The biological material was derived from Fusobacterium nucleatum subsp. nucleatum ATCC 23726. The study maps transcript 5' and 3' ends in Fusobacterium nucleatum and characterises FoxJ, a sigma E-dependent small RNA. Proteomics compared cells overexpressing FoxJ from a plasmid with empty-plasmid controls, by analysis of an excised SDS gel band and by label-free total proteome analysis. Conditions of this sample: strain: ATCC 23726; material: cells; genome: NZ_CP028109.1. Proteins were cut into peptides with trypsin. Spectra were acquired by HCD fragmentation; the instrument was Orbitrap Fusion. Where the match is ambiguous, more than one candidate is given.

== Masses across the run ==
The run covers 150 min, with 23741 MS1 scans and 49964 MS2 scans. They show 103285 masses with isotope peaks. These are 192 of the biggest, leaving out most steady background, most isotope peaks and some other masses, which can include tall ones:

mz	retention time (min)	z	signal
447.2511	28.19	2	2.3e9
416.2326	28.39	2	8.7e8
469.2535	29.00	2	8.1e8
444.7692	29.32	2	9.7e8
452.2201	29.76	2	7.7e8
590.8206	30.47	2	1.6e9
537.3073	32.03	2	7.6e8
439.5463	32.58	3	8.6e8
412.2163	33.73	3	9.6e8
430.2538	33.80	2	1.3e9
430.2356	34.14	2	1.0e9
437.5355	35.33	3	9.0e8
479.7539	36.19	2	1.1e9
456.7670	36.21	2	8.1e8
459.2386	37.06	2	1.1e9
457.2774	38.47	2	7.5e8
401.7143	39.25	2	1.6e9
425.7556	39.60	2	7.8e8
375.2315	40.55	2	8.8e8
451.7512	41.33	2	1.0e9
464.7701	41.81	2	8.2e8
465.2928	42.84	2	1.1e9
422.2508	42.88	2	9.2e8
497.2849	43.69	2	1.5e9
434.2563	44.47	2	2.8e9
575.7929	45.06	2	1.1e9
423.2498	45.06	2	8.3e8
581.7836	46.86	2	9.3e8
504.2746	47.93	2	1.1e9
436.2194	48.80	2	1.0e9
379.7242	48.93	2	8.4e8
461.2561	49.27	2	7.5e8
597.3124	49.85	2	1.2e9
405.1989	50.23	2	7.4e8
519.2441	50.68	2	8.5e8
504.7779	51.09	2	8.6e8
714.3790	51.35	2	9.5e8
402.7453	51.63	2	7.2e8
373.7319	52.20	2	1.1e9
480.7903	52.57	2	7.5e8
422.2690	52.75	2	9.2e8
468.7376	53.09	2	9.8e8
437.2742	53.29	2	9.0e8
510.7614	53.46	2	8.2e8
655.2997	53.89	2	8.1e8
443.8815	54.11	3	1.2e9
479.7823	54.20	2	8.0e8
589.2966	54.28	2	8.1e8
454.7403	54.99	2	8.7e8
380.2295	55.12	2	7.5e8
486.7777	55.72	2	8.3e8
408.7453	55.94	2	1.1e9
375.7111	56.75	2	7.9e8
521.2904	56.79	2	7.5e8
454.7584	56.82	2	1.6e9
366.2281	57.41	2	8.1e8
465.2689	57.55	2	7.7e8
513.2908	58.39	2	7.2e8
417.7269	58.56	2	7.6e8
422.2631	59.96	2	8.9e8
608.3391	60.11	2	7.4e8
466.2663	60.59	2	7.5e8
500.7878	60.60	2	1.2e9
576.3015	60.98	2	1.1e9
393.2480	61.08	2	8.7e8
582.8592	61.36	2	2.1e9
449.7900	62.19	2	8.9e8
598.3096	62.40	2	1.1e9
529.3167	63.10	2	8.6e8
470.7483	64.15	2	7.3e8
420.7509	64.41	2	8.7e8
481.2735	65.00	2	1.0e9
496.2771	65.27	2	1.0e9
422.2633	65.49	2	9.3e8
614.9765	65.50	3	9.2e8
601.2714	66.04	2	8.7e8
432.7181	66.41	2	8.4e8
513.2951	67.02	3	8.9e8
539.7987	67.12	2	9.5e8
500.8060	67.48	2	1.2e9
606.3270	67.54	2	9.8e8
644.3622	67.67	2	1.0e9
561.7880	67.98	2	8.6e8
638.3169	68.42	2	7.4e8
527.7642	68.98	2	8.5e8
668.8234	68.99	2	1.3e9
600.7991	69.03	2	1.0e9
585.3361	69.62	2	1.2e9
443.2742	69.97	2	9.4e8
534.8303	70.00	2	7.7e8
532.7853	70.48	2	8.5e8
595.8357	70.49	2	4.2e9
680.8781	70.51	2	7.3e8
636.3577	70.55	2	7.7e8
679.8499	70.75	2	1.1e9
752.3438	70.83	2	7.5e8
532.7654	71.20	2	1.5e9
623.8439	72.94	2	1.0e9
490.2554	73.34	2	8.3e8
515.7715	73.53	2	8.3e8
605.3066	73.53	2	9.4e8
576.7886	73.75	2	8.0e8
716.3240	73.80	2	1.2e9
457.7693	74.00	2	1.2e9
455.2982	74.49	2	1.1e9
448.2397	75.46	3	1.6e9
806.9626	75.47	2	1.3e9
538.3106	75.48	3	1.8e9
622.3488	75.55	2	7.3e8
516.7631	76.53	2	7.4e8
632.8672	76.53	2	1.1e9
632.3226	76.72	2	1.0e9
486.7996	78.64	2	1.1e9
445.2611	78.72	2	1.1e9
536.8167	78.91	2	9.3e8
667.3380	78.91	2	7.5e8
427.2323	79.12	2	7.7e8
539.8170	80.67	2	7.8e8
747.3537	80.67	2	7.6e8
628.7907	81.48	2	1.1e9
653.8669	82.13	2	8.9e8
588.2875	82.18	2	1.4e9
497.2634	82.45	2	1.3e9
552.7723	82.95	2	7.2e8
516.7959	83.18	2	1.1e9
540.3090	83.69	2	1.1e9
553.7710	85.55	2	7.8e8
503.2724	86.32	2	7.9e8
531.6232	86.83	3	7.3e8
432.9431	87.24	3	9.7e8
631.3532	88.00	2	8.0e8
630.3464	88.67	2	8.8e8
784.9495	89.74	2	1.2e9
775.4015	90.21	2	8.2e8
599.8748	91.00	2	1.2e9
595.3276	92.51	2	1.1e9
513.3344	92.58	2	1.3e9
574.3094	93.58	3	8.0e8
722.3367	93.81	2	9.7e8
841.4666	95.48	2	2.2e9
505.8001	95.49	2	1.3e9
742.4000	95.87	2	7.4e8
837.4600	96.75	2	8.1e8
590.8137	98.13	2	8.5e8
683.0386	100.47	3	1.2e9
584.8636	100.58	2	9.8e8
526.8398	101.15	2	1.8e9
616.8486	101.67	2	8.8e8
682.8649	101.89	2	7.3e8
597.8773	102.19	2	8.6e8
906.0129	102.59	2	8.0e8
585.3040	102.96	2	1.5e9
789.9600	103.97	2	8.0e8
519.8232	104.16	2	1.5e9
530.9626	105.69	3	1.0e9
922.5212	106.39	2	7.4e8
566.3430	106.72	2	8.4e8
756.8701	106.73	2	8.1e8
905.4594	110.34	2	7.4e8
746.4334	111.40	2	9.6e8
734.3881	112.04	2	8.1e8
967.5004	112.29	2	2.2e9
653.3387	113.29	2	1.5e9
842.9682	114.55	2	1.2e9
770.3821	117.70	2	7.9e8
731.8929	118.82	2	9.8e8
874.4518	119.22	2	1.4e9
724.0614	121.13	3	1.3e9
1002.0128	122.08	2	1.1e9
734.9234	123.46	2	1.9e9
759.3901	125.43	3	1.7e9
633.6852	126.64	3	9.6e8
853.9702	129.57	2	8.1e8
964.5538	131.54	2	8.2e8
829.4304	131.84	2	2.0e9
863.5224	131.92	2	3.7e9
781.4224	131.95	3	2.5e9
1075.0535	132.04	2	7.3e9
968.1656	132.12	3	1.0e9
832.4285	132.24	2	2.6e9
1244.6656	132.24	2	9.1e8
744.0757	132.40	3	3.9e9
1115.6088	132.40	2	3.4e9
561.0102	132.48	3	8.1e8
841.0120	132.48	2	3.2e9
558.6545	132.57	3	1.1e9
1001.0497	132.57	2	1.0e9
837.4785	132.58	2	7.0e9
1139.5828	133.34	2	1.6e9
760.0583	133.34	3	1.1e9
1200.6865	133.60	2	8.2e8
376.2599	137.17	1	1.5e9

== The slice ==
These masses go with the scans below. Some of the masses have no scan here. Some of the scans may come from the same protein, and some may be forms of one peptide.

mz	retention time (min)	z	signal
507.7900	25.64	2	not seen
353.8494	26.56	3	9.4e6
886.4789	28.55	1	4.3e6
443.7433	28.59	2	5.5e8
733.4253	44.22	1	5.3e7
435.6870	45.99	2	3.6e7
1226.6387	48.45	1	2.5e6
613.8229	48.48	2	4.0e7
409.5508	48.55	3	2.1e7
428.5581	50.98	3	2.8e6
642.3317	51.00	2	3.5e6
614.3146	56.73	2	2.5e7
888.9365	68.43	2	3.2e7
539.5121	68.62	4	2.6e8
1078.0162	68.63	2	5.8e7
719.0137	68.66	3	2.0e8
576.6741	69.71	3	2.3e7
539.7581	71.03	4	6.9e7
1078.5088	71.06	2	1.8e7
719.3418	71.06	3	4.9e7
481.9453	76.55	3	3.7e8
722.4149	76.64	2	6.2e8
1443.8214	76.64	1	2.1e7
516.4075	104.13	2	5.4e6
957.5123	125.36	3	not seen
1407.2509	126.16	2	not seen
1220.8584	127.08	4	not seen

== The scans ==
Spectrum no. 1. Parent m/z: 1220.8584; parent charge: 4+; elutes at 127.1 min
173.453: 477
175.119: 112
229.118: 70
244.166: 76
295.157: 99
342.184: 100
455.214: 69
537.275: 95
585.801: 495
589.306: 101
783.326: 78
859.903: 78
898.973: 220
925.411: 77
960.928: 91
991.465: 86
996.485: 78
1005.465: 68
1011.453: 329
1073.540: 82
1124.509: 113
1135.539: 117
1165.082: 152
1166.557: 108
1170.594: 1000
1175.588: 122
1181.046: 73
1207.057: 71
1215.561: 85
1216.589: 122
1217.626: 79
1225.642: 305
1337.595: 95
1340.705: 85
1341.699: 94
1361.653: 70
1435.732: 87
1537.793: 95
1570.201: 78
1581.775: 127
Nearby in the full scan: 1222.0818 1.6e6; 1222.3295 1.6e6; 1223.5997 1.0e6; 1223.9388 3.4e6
Matched peaks: none
Top hit: no reliable match

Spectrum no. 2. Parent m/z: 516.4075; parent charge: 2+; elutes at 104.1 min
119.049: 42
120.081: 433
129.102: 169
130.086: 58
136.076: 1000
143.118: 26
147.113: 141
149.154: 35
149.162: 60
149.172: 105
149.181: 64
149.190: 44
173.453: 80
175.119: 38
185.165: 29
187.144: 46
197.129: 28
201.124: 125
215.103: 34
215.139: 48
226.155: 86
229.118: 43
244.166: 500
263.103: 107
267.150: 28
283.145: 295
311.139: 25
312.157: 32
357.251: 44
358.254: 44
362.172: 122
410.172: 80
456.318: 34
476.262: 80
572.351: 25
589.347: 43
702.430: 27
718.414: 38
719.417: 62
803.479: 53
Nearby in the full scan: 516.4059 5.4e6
Matched peaks: none
Top hit: unidentified

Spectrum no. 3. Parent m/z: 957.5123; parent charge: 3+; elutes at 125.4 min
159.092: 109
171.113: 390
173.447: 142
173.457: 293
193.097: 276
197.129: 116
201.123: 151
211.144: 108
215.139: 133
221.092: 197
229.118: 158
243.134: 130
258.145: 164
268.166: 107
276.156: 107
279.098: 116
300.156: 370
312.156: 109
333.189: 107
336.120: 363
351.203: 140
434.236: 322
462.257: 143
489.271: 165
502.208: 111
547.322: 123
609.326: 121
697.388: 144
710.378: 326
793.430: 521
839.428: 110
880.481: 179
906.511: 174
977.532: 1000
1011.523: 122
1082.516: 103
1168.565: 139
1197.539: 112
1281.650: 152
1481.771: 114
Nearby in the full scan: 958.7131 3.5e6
Matched peaks: {"y2": 276.16, "y4": 462.26, "y5": 609.33, "y6": 710.38, "y8": 880.48, "y9": 977.53, "y9++": 489.27, "b2": 171.11, "b3": 300.16, "y2-H2O": 258.15, "int. IPG": 268.17, "int. GYSH(cam)": 502.21}
Top hit: GLEISLGYSH(cam)PVIIDEIPGITFSVEK, 30%
Source protein: Large ribosomal subunit protein uL6 (rplF, Q8RIH1), if the peptide is right

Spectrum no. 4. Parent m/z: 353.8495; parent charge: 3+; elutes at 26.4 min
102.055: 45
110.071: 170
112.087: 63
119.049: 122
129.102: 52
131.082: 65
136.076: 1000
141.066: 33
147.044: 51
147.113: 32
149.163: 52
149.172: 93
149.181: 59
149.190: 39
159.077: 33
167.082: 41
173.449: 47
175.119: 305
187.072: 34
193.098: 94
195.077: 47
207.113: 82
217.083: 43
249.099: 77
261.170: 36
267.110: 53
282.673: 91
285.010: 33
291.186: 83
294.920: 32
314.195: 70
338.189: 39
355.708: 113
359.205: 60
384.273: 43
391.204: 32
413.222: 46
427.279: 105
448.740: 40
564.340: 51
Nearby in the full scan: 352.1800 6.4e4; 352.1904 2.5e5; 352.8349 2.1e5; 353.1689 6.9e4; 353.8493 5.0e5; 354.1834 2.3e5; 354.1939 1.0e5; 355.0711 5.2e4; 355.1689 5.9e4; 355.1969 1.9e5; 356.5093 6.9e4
Matched peaks: {"y1": 175.12, "y4++": 291.19, "y5++": 355.71, "y6++": 413.22, "y7++": 448.74, "y2-NH3": 314.20, "y3-NH3": 427.28, "y4-NH3": 564.34, "y4-NH3++": 282.67, "a2": 207.11, "int. AD-CO": 159.08, "int. AD": 187.07, "int. EH-H2O": 249.10, "int. EH": 267.11, "imm E": 102.06, "imm H": 110.07, "imm R-NH3": 112.09, "imm Y": 136.08}
Top hit: YADEHIRR, 99%
Source protein: Large ribosomal subunit protein uL6 (rplF, Q8RIH1)

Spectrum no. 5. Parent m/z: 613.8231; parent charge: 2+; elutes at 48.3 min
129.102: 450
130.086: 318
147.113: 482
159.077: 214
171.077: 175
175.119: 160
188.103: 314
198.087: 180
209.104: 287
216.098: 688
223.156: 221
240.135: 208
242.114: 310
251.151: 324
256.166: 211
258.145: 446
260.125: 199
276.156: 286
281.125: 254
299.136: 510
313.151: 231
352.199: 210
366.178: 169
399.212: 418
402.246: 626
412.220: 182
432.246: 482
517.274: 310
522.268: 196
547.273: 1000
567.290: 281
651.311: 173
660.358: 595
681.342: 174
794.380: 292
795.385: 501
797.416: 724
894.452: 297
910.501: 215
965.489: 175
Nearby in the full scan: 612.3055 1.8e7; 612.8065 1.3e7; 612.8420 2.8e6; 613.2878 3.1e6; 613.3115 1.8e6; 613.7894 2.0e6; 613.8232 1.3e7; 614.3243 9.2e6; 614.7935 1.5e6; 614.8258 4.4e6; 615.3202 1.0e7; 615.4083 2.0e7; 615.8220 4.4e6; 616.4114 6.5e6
Matched peaks: {"y1": 147.11, "y2": 276.16, "y4": 432.25, "y5": 547.27, "y6": 660.36, "y7": 797.42, "y7++": 399.21, "y8": 910.50, "b2": 216.10, "b5": 567.29, "y1-H2O": 129.10, "y1-NH3": 130.09, "y2-H2O": 258.15, "b2-H2O": 198.09, "b3-H2O": 299.14, "b4-H2O": 412.22, "a2": 188.10, "int. IH-CO": 223.16, "int. IH": 251.15, "int. TIH": 352.20, "int. HID": 366.18}
Top hit: NTTIHIDGVEK, 99%
Source protein: Large ribosomal subunit protein uL6 (rplF, Q8RIH1)

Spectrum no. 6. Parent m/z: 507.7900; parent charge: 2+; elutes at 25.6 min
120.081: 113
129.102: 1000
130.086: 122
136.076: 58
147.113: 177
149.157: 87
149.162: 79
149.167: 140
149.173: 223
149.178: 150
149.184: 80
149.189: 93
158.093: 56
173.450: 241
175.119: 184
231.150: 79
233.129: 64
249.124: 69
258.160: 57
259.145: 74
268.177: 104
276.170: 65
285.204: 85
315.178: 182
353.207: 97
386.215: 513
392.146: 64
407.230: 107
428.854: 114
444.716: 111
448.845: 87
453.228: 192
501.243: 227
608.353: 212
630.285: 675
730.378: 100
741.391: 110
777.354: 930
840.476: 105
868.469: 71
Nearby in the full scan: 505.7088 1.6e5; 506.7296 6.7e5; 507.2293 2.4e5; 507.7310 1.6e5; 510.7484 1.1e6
Matched peaks: {"y1": 147.11, "y3": 407.23, "y6": 730.38, "b2": 285.20, "b5": 608.35, "b6++": 353.21, "b7": 868.47, "y1-H2O": 129.10, "y1-NH3": 130.09, "b2-NH3": 268.18, "b4-H2O++": 231.15, "a7": 840.48, "imm Y": 136.08}
Top hit: KRPPEPYK, 95%
Source protein: Large ribosomal subunit protein uL6 (rplF, Q8RIH1)

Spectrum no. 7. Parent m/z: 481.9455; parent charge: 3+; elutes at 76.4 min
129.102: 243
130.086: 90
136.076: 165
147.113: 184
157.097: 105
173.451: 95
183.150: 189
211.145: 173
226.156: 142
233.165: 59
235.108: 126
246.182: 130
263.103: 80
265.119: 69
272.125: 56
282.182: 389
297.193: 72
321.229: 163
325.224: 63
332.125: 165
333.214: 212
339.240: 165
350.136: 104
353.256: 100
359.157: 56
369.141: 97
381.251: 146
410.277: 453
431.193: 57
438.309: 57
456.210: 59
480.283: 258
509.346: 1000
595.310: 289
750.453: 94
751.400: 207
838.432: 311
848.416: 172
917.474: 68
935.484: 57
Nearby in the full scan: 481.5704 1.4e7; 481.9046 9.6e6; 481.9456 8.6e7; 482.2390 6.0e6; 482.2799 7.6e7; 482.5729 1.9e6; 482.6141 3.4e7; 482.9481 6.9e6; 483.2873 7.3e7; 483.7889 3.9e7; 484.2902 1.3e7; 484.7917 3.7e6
Matched peaks: {"y1": 147.11, "y2": 246.18, "y3": 333.21, "y4": 480.28, "y5": 595.31, "y7": 751.40, "y8": 838.43, "y9": 935.48, "b2": 226.16, "b3": 339.24, "b4": 410.28, "b5": 509.35, "b8": 750.45, "y1-H2O": 129.10, "y1-NH3": 130.09, "y9-H2O": 917.47, "b3-H2O": 321.23, "int. GV": 157.10, "int. PI-CO": 183.15, "int. PI": 211.15, "int. FS": 235.11, "int. DF": 263.10, "int. GVD": 272.13, "int. PIA": 282.18, "int. DFS-H2O": 332.13, "int. DFS": 350.14, "int. SGVD": 359.16, "int. PIAV": 381.25, "int. PSGVD": 456.21}
Top hit: KPIAVPSGVDFSVK, 99%
Source protein: Large ribosomal subunit protein uL6 (rplF, Q8RIH1)

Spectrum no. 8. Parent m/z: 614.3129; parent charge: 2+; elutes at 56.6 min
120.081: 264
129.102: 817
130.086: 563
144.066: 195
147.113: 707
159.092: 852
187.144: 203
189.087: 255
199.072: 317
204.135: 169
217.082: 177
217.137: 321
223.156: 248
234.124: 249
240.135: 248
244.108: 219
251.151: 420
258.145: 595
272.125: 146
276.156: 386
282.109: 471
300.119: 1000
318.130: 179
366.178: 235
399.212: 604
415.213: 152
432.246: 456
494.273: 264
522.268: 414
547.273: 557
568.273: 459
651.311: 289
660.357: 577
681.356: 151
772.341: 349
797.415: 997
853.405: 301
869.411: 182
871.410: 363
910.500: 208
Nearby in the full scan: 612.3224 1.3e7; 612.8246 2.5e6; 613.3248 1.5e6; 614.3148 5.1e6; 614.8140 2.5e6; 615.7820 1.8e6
Relative to scan 5, this peptide measures about 0.98 Da heavier. Recurring here: that scan's y1, y2, y4, y5, y6, y7, y7++ and y8. Shifted by that mass: that scan's b2 to 217.08, b5 to 568.27.
Matched peaks: {"y1": 147.11, "y2": 276.16, "y4": 432.25, "y5": 547.27, "y6": 660.36, "y7": 797.42, "y7++": 399.21, "y8": 910.50, "b2": 217.08, "b3": 318.13, "b5": 568.27, "b6": 681.36, "b8": 853.41, "y1-H2O": 129.10, "y1-NH3": 130.09, "y2-H2O": 258.15, "b2-H2O": 199.07, "b3-H2O": 300.12, "a2": 189.09, "int. IH-CO": 223.16, "int. IH": 251.15, "int. DGV": 272.13, "int. HID": 366.18}
Top hit: N(deam)TTIHIDGVEK, 99%
Source protein: Large ribosomal subunit protein uL6 (rplF, Q8RIH1)

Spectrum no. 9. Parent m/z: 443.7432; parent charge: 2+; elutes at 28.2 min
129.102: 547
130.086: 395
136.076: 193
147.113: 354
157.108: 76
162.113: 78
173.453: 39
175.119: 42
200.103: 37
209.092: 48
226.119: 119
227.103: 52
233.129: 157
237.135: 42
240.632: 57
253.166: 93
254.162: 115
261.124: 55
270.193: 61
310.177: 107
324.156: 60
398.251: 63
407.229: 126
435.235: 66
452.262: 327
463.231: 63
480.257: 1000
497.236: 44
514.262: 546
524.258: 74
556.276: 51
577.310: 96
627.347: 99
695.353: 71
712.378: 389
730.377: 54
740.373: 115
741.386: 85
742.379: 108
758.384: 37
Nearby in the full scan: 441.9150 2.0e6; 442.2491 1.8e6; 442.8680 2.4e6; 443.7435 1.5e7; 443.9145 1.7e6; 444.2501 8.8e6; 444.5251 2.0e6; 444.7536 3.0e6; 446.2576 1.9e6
Against scan 6, this peptide measures about 128.09 Da lighter. Recurring here: that scan's y1, y3 and y6. Moved by the same mass: scan 6's b5 to 480.26 (b4 here), b7 to 740.37 (b6 here).
Matched peaks: {"y1": 147.11, "y2": 310.18, "y3": 407.23, "y6": 730.38, "b2": 254.16, "b4": 480.26, "b4++": 240.63, "b5": 577.31, "b6": 740.37, "y1-H2O": 129.10, "y1-NH3": 130.09, "b2-NH3": 237.14, "b4-NH3": 463.23, "a4": 452.26, "a6": 712.38, "int. PE-H2O": 209.09, "int. PE": 227.10, "int. PY-CO": 233.13, "int. PY": 261.12, "int. PPE": 324.16, "imm Y": 136.08}
Top hit: RPPEPYK, 99%
Source protein: Large ribosomal subunit protein uL6 (rplF, Q8RIH1)

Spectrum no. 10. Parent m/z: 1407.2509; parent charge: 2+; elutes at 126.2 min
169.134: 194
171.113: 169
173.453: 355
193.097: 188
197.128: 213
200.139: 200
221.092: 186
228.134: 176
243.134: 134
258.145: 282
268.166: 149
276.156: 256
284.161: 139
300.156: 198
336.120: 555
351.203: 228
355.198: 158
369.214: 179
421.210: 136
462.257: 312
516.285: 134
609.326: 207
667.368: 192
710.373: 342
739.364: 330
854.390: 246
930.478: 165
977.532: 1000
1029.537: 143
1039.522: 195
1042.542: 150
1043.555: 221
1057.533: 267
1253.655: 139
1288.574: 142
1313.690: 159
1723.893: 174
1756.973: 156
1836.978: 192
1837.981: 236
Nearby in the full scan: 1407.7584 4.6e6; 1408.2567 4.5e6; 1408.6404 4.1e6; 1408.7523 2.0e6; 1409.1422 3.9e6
Matched peaks: {"y2": 276.16, "y4": 462.26, "y5": 609.33, "y6": 710.37, "y9": 977.53, "y16": 1756.97, "b2": 171.11, "b3": 300.16, "b10": 1057.53, "b12": 1253.66, "b16": 1723.89, "b17": 1836.98, "y2-H2O": 258.15, "y24-NH3++": 1313.69, "b10-H2O": 1039.52, "a10": 1029.54, "int. PV-CO": 169.13, "int. GY-CO": 193.10, "int. PV": 197.13, "int. GY": 221.09, "int. LE": 243.13, "int. IPG": 268.17, "int. PGIT": 369.21, "int. SLGY": 421.21, "int. PGITF": 516.29, "int. PVIIDE": 667.37, "b17 13C": 1837.98}
Top hit: GLEISLGYSHPVIIDEIPGITFSVEK, 90%
Source protein: Large ribosomal subunit protein uL6 (rplF, Q8RIH1)

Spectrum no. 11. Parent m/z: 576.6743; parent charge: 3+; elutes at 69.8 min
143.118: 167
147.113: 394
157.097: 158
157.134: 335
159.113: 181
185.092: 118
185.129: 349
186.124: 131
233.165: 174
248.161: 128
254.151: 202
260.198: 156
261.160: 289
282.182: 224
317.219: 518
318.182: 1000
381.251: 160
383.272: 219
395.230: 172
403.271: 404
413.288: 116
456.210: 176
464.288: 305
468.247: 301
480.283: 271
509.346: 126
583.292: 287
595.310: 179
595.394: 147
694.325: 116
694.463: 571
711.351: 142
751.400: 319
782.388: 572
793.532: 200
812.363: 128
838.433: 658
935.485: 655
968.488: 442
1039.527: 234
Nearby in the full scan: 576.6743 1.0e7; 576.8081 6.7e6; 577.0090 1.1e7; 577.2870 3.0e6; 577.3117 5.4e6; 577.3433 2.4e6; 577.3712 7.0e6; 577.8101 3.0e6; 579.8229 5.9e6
Compared with scan 7, this peptide measures about 284.19 Da heavier. Recurring here: scan 7's y1, y4, y5, y7, y8 and y9. Shifted by that mass: scan 7's b4 to 694.46 (b7 here), b5 to 793.53 (b8 here).
Matched peaks: {"y1": 147.11, "y4": 480.28, "y5": 595.31, "y7": 751.40, "y8": 838.43, "y9": 935.49, "y9++": 468.25, "b2": 157.10, "b4": 413.29, "b7": 694.46, "b8": 793.53, "int. PIA": 282.18, "int. PIAV": 381.25, "int. PSGVD": 456.21}
Top hit: VGKKPIAVPSGVDFSVK, 99%
Source protein: Large ribosomal subunit protein uL6 (rplF, Q8RIH1)
Looks chimeric with: IASVAQGMFTK/2 at m/z 576.81, with b2 185.13, y2 248.16, y3 395.23, y5 583.29, y6 711.35, y7 782.39, y9 968.49, y10 1039.53

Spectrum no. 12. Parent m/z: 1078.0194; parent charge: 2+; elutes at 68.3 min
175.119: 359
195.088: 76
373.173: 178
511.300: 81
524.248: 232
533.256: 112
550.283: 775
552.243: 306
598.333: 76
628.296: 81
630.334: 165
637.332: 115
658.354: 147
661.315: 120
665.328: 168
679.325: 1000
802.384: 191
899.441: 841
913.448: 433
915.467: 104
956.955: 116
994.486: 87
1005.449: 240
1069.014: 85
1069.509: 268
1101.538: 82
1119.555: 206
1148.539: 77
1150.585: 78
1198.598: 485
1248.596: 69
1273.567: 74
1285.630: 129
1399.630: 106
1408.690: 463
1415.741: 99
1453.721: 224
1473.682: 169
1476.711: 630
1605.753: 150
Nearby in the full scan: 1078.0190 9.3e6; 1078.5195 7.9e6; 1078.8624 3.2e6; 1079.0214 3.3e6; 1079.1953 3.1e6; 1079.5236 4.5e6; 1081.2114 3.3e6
Matched peaks: {"y1": 175.12, "y4": 550.28, "y5": 679.33, "y8": 1005.45, "y15++": 899.44, "y16++": 956.96, "b5": 552.24, "b6": 665.33, "b9": 994.49, "b10": 1150.59, "b13": 1476.71, "b14": 1605.75, "y4-NH3": 533.26, "y5-H2O": 661.32, "y10-NH3": 1273.57, "y12-NH3": 1473.68, "a5": 524.25, "a6": 637.33, "precursor-H2O++": 1069.01, "precursor-NH3++": 1069.51, "int. GH": 195.09}
Top hit: LEDGHITVERPNDEPFMR, 99%
Source protein: Large ribosomal subunit protein uL6 (rplF, Q8RIH1)

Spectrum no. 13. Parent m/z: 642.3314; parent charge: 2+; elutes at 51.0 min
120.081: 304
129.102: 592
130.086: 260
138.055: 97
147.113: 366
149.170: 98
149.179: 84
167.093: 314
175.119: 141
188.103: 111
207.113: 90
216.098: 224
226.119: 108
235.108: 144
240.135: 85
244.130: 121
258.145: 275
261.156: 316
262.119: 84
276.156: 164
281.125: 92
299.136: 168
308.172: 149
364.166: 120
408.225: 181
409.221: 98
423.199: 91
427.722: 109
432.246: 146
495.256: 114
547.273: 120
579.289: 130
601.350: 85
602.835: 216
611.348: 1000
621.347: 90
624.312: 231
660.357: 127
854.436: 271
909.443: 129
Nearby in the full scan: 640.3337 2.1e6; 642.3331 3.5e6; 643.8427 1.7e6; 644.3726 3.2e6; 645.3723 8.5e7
Compared with scan 5, the neutral mass is about 57.02 Da heavier. Recurring here: that scan's b2, y1, y2, y4, y5 and y6. Shifted by that mass, divided by the ion's charge: scan 5's b5 to 624.31, y7 to 854.44, y7++ to 427.72.
Matched peaks: {"y1": 147.11, "y2": 276.16, "y4": 432.25, "y5": 547.27, "y6": 660.36, "y7": 854.44, "y7++": 427.72, "b2": 216.10, "b5": 624.31, "b8": 909.44, "y1-H2O": 129.10, "y1-NH3": 130.09, "y2-H2O": 258.15, "b3-H2O": 299.14, "a2": 188.10, "int. TIH(cam)": 409.22, "int. H(cam)ID": 423.20}
Top hit: NTTIH(cam)IDGVEK, 90%
Source protein: Large ribosomal subunit protein uL6 (rplF, Q8RIH1)

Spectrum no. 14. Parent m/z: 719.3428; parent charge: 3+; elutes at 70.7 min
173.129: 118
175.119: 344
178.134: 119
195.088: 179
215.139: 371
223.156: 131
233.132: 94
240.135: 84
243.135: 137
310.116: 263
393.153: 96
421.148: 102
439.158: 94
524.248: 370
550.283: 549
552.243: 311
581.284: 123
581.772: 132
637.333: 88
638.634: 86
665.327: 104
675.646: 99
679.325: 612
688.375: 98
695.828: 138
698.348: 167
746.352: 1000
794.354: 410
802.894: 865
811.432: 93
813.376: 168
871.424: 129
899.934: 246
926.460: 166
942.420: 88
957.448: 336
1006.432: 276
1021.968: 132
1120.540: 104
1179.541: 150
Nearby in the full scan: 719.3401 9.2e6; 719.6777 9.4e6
Compared with scan 12, this peptide measures about 0.98 Da heavier. Recurring here: that scan's b5, b6, y1, y4 and y5. Shifted by that mass, divided by the ion's charge: that scan's y8 to 1006.43, y15++ to 899.93, y16++ to 957.45.
Matched peaks: {"y1": 175.12, "y4": 550.28, "y5": 679.33, "y6": 794.35, "y8": 1006.43, "y9++": 581.77, "y11++": 695.83, "y12++": 746.35, "y13++": 802.89, "y14++": 871.42, "y15++": 899.93, "y16++": 957.45, "y16+++": 638.63, "y17++": 1021.97, "b2": 243.14, "b5": 552.24, "b6": 665.33, "a2": 215.14, "a5": 524.25, "a6": 637.33, "int. GH": 195.09, "int. DGH": 310.12, "int. EDGH": 439.16}
Top hit: LEDGHITVERPN(deam)DEPFMR, 98%
Source protein: Large ribosomal subunit protein uL6 (rplF, Q8RIH1)

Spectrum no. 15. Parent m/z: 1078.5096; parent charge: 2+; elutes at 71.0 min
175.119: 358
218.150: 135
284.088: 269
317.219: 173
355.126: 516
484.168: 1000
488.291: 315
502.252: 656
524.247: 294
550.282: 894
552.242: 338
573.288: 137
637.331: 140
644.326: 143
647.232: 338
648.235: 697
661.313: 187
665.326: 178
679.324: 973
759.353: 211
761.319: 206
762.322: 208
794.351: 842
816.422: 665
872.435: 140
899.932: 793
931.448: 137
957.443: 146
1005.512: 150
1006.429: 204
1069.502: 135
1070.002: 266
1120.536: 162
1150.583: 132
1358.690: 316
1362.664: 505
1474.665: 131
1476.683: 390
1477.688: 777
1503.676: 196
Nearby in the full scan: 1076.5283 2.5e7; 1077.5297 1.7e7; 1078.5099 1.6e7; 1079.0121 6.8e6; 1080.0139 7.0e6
The same neutral mass as scan 14, in a different charge state and at about the same time. The peaks in common include scan 14's b6, y1, y4, y5, y6, y8, y15++ and y16++.
Matched peaks: {"y1": 175.12, "y4": 550.28, "y5": 679.32, "y6": 794.35, "y8": 1006.43, "y15++": 899.93, "y16++": 957.44, "b5": 552.24, "b6": 665.33, "b10": 1150.58, "b12": 1362.66, "b13": 1477.69, "y5-H2O": 661.31, "y12-NH3": 1474.67, "a5": 524.25, "a6": 637.33, "precursor-H2O++": 1069.50, "precursor-NH3++": 1070.00}
Top hit: LEDGHITVERPN(deam)DEPFMR, 99%
Source protein: Large ribosomal subunit protein uL6 (rplF, Q8RIH1)

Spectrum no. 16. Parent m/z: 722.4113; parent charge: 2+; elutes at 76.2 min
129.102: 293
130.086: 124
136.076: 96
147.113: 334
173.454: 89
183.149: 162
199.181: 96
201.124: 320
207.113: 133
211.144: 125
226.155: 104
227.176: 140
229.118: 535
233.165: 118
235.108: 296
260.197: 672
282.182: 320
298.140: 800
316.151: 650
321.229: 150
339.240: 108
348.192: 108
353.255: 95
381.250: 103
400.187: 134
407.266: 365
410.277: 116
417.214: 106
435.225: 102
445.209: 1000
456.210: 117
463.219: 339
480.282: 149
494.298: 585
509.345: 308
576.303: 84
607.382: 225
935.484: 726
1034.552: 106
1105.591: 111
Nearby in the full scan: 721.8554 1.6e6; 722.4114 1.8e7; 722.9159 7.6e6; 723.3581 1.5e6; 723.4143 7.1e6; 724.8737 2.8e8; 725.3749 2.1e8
The same neutral mass as scan 7, in a different charge state and at about the same time. The peaks in common include that scan's b2, b3, b4, b5, y1, y4 and y9.
Matched peaks: {"y1": 147.11, "y4": 480.28, "y9": 935.48, "y10": 1034.55, "y11": 1105.59, "b2": 226.16, "b3": 339.24, "b4": 410.28, "b5": 509.35, "y1-H2O": 129.10, "y1-NH3": 130.09, "b3-H2O": 321.23, "int. PIA": 282.18, "int. PIAV": 381.25, "int. PSGVD": 456.21}
Top hit: KPIAVPSGVDFSVK, 90%
Source protein: Large ribosomal subunit protein uL6 (rplF, Q8RIH1)

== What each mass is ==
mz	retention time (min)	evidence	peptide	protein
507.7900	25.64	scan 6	KRPPEPYK	rplF
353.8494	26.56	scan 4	YADEHIRR	rplF
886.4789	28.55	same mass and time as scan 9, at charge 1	RPPEPYK	rplF
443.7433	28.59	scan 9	RPPEPYK	rplF
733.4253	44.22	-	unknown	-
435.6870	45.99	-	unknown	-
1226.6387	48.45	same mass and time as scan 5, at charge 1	NTTIHIDGVEK	rplF
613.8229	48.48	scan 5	NTTIHIDGVEK	rplF
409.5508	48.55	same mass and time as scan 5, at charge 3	NTTIHIDGVEK	rplF
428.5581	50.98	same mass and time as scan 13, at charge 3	NTTIH(cam)IDGVEK	rplF
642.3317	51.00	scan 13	NTTIH(cam)IDGVEK	rplF
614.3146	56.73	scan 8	N(deam)TTIHIDGVEK	rplF
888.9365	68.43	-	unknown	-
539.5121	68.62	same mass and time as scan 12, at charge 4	LEDGHITVERPNDEPFMR	rplF
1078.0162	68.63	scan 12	LEDGHITVERPNDEPFMR	rplF
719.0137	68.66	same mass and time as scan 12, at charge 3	LEDGHITVERPNDEPFMR	rplF
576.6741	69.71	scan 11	VGKKPIAVPSGVDFSVK	rplF
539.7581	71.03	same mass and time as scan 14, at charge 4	LEDGHITVERPN(deam)DEPFMR	rplF
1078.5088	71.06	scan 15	LEDGHITVERPN(deam)DEPFMR	rplF
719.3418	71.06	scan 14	LEDGHITVERPN(deam)DEPFMR	rplF
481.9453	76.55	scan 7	KPIAVPSGVDFSVK	rplF
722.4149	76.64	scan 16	KPIAVPSGVDFSVK	rplF
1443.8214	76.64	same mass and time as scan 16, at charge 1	KPIAVPSGVDFSVK	rplF
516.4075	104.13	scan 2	unknown	-
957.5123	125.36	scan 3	GLEISLGYSH(cam)PVIIDEIPGITFSVEK (only a guess)	rplF, if the peptide is right
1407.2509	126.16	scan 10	GLEISLGYSHPVIIDEIPGITFSVEK	rplF
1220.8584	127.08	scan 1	unknown	-

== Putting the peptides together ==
- Scans 4, 5, 6, 7, 8, 9, 10, 11, 12, 13, 14, 15 and 16: 8 peptides of Large ribosomal subunit protein uL6 (rplF, Q8RIH1). These scans cover residues 4-20, 45-62, 102-138, 151-158 and 164-171 of its 177 residues. Scan 3 may belong here too.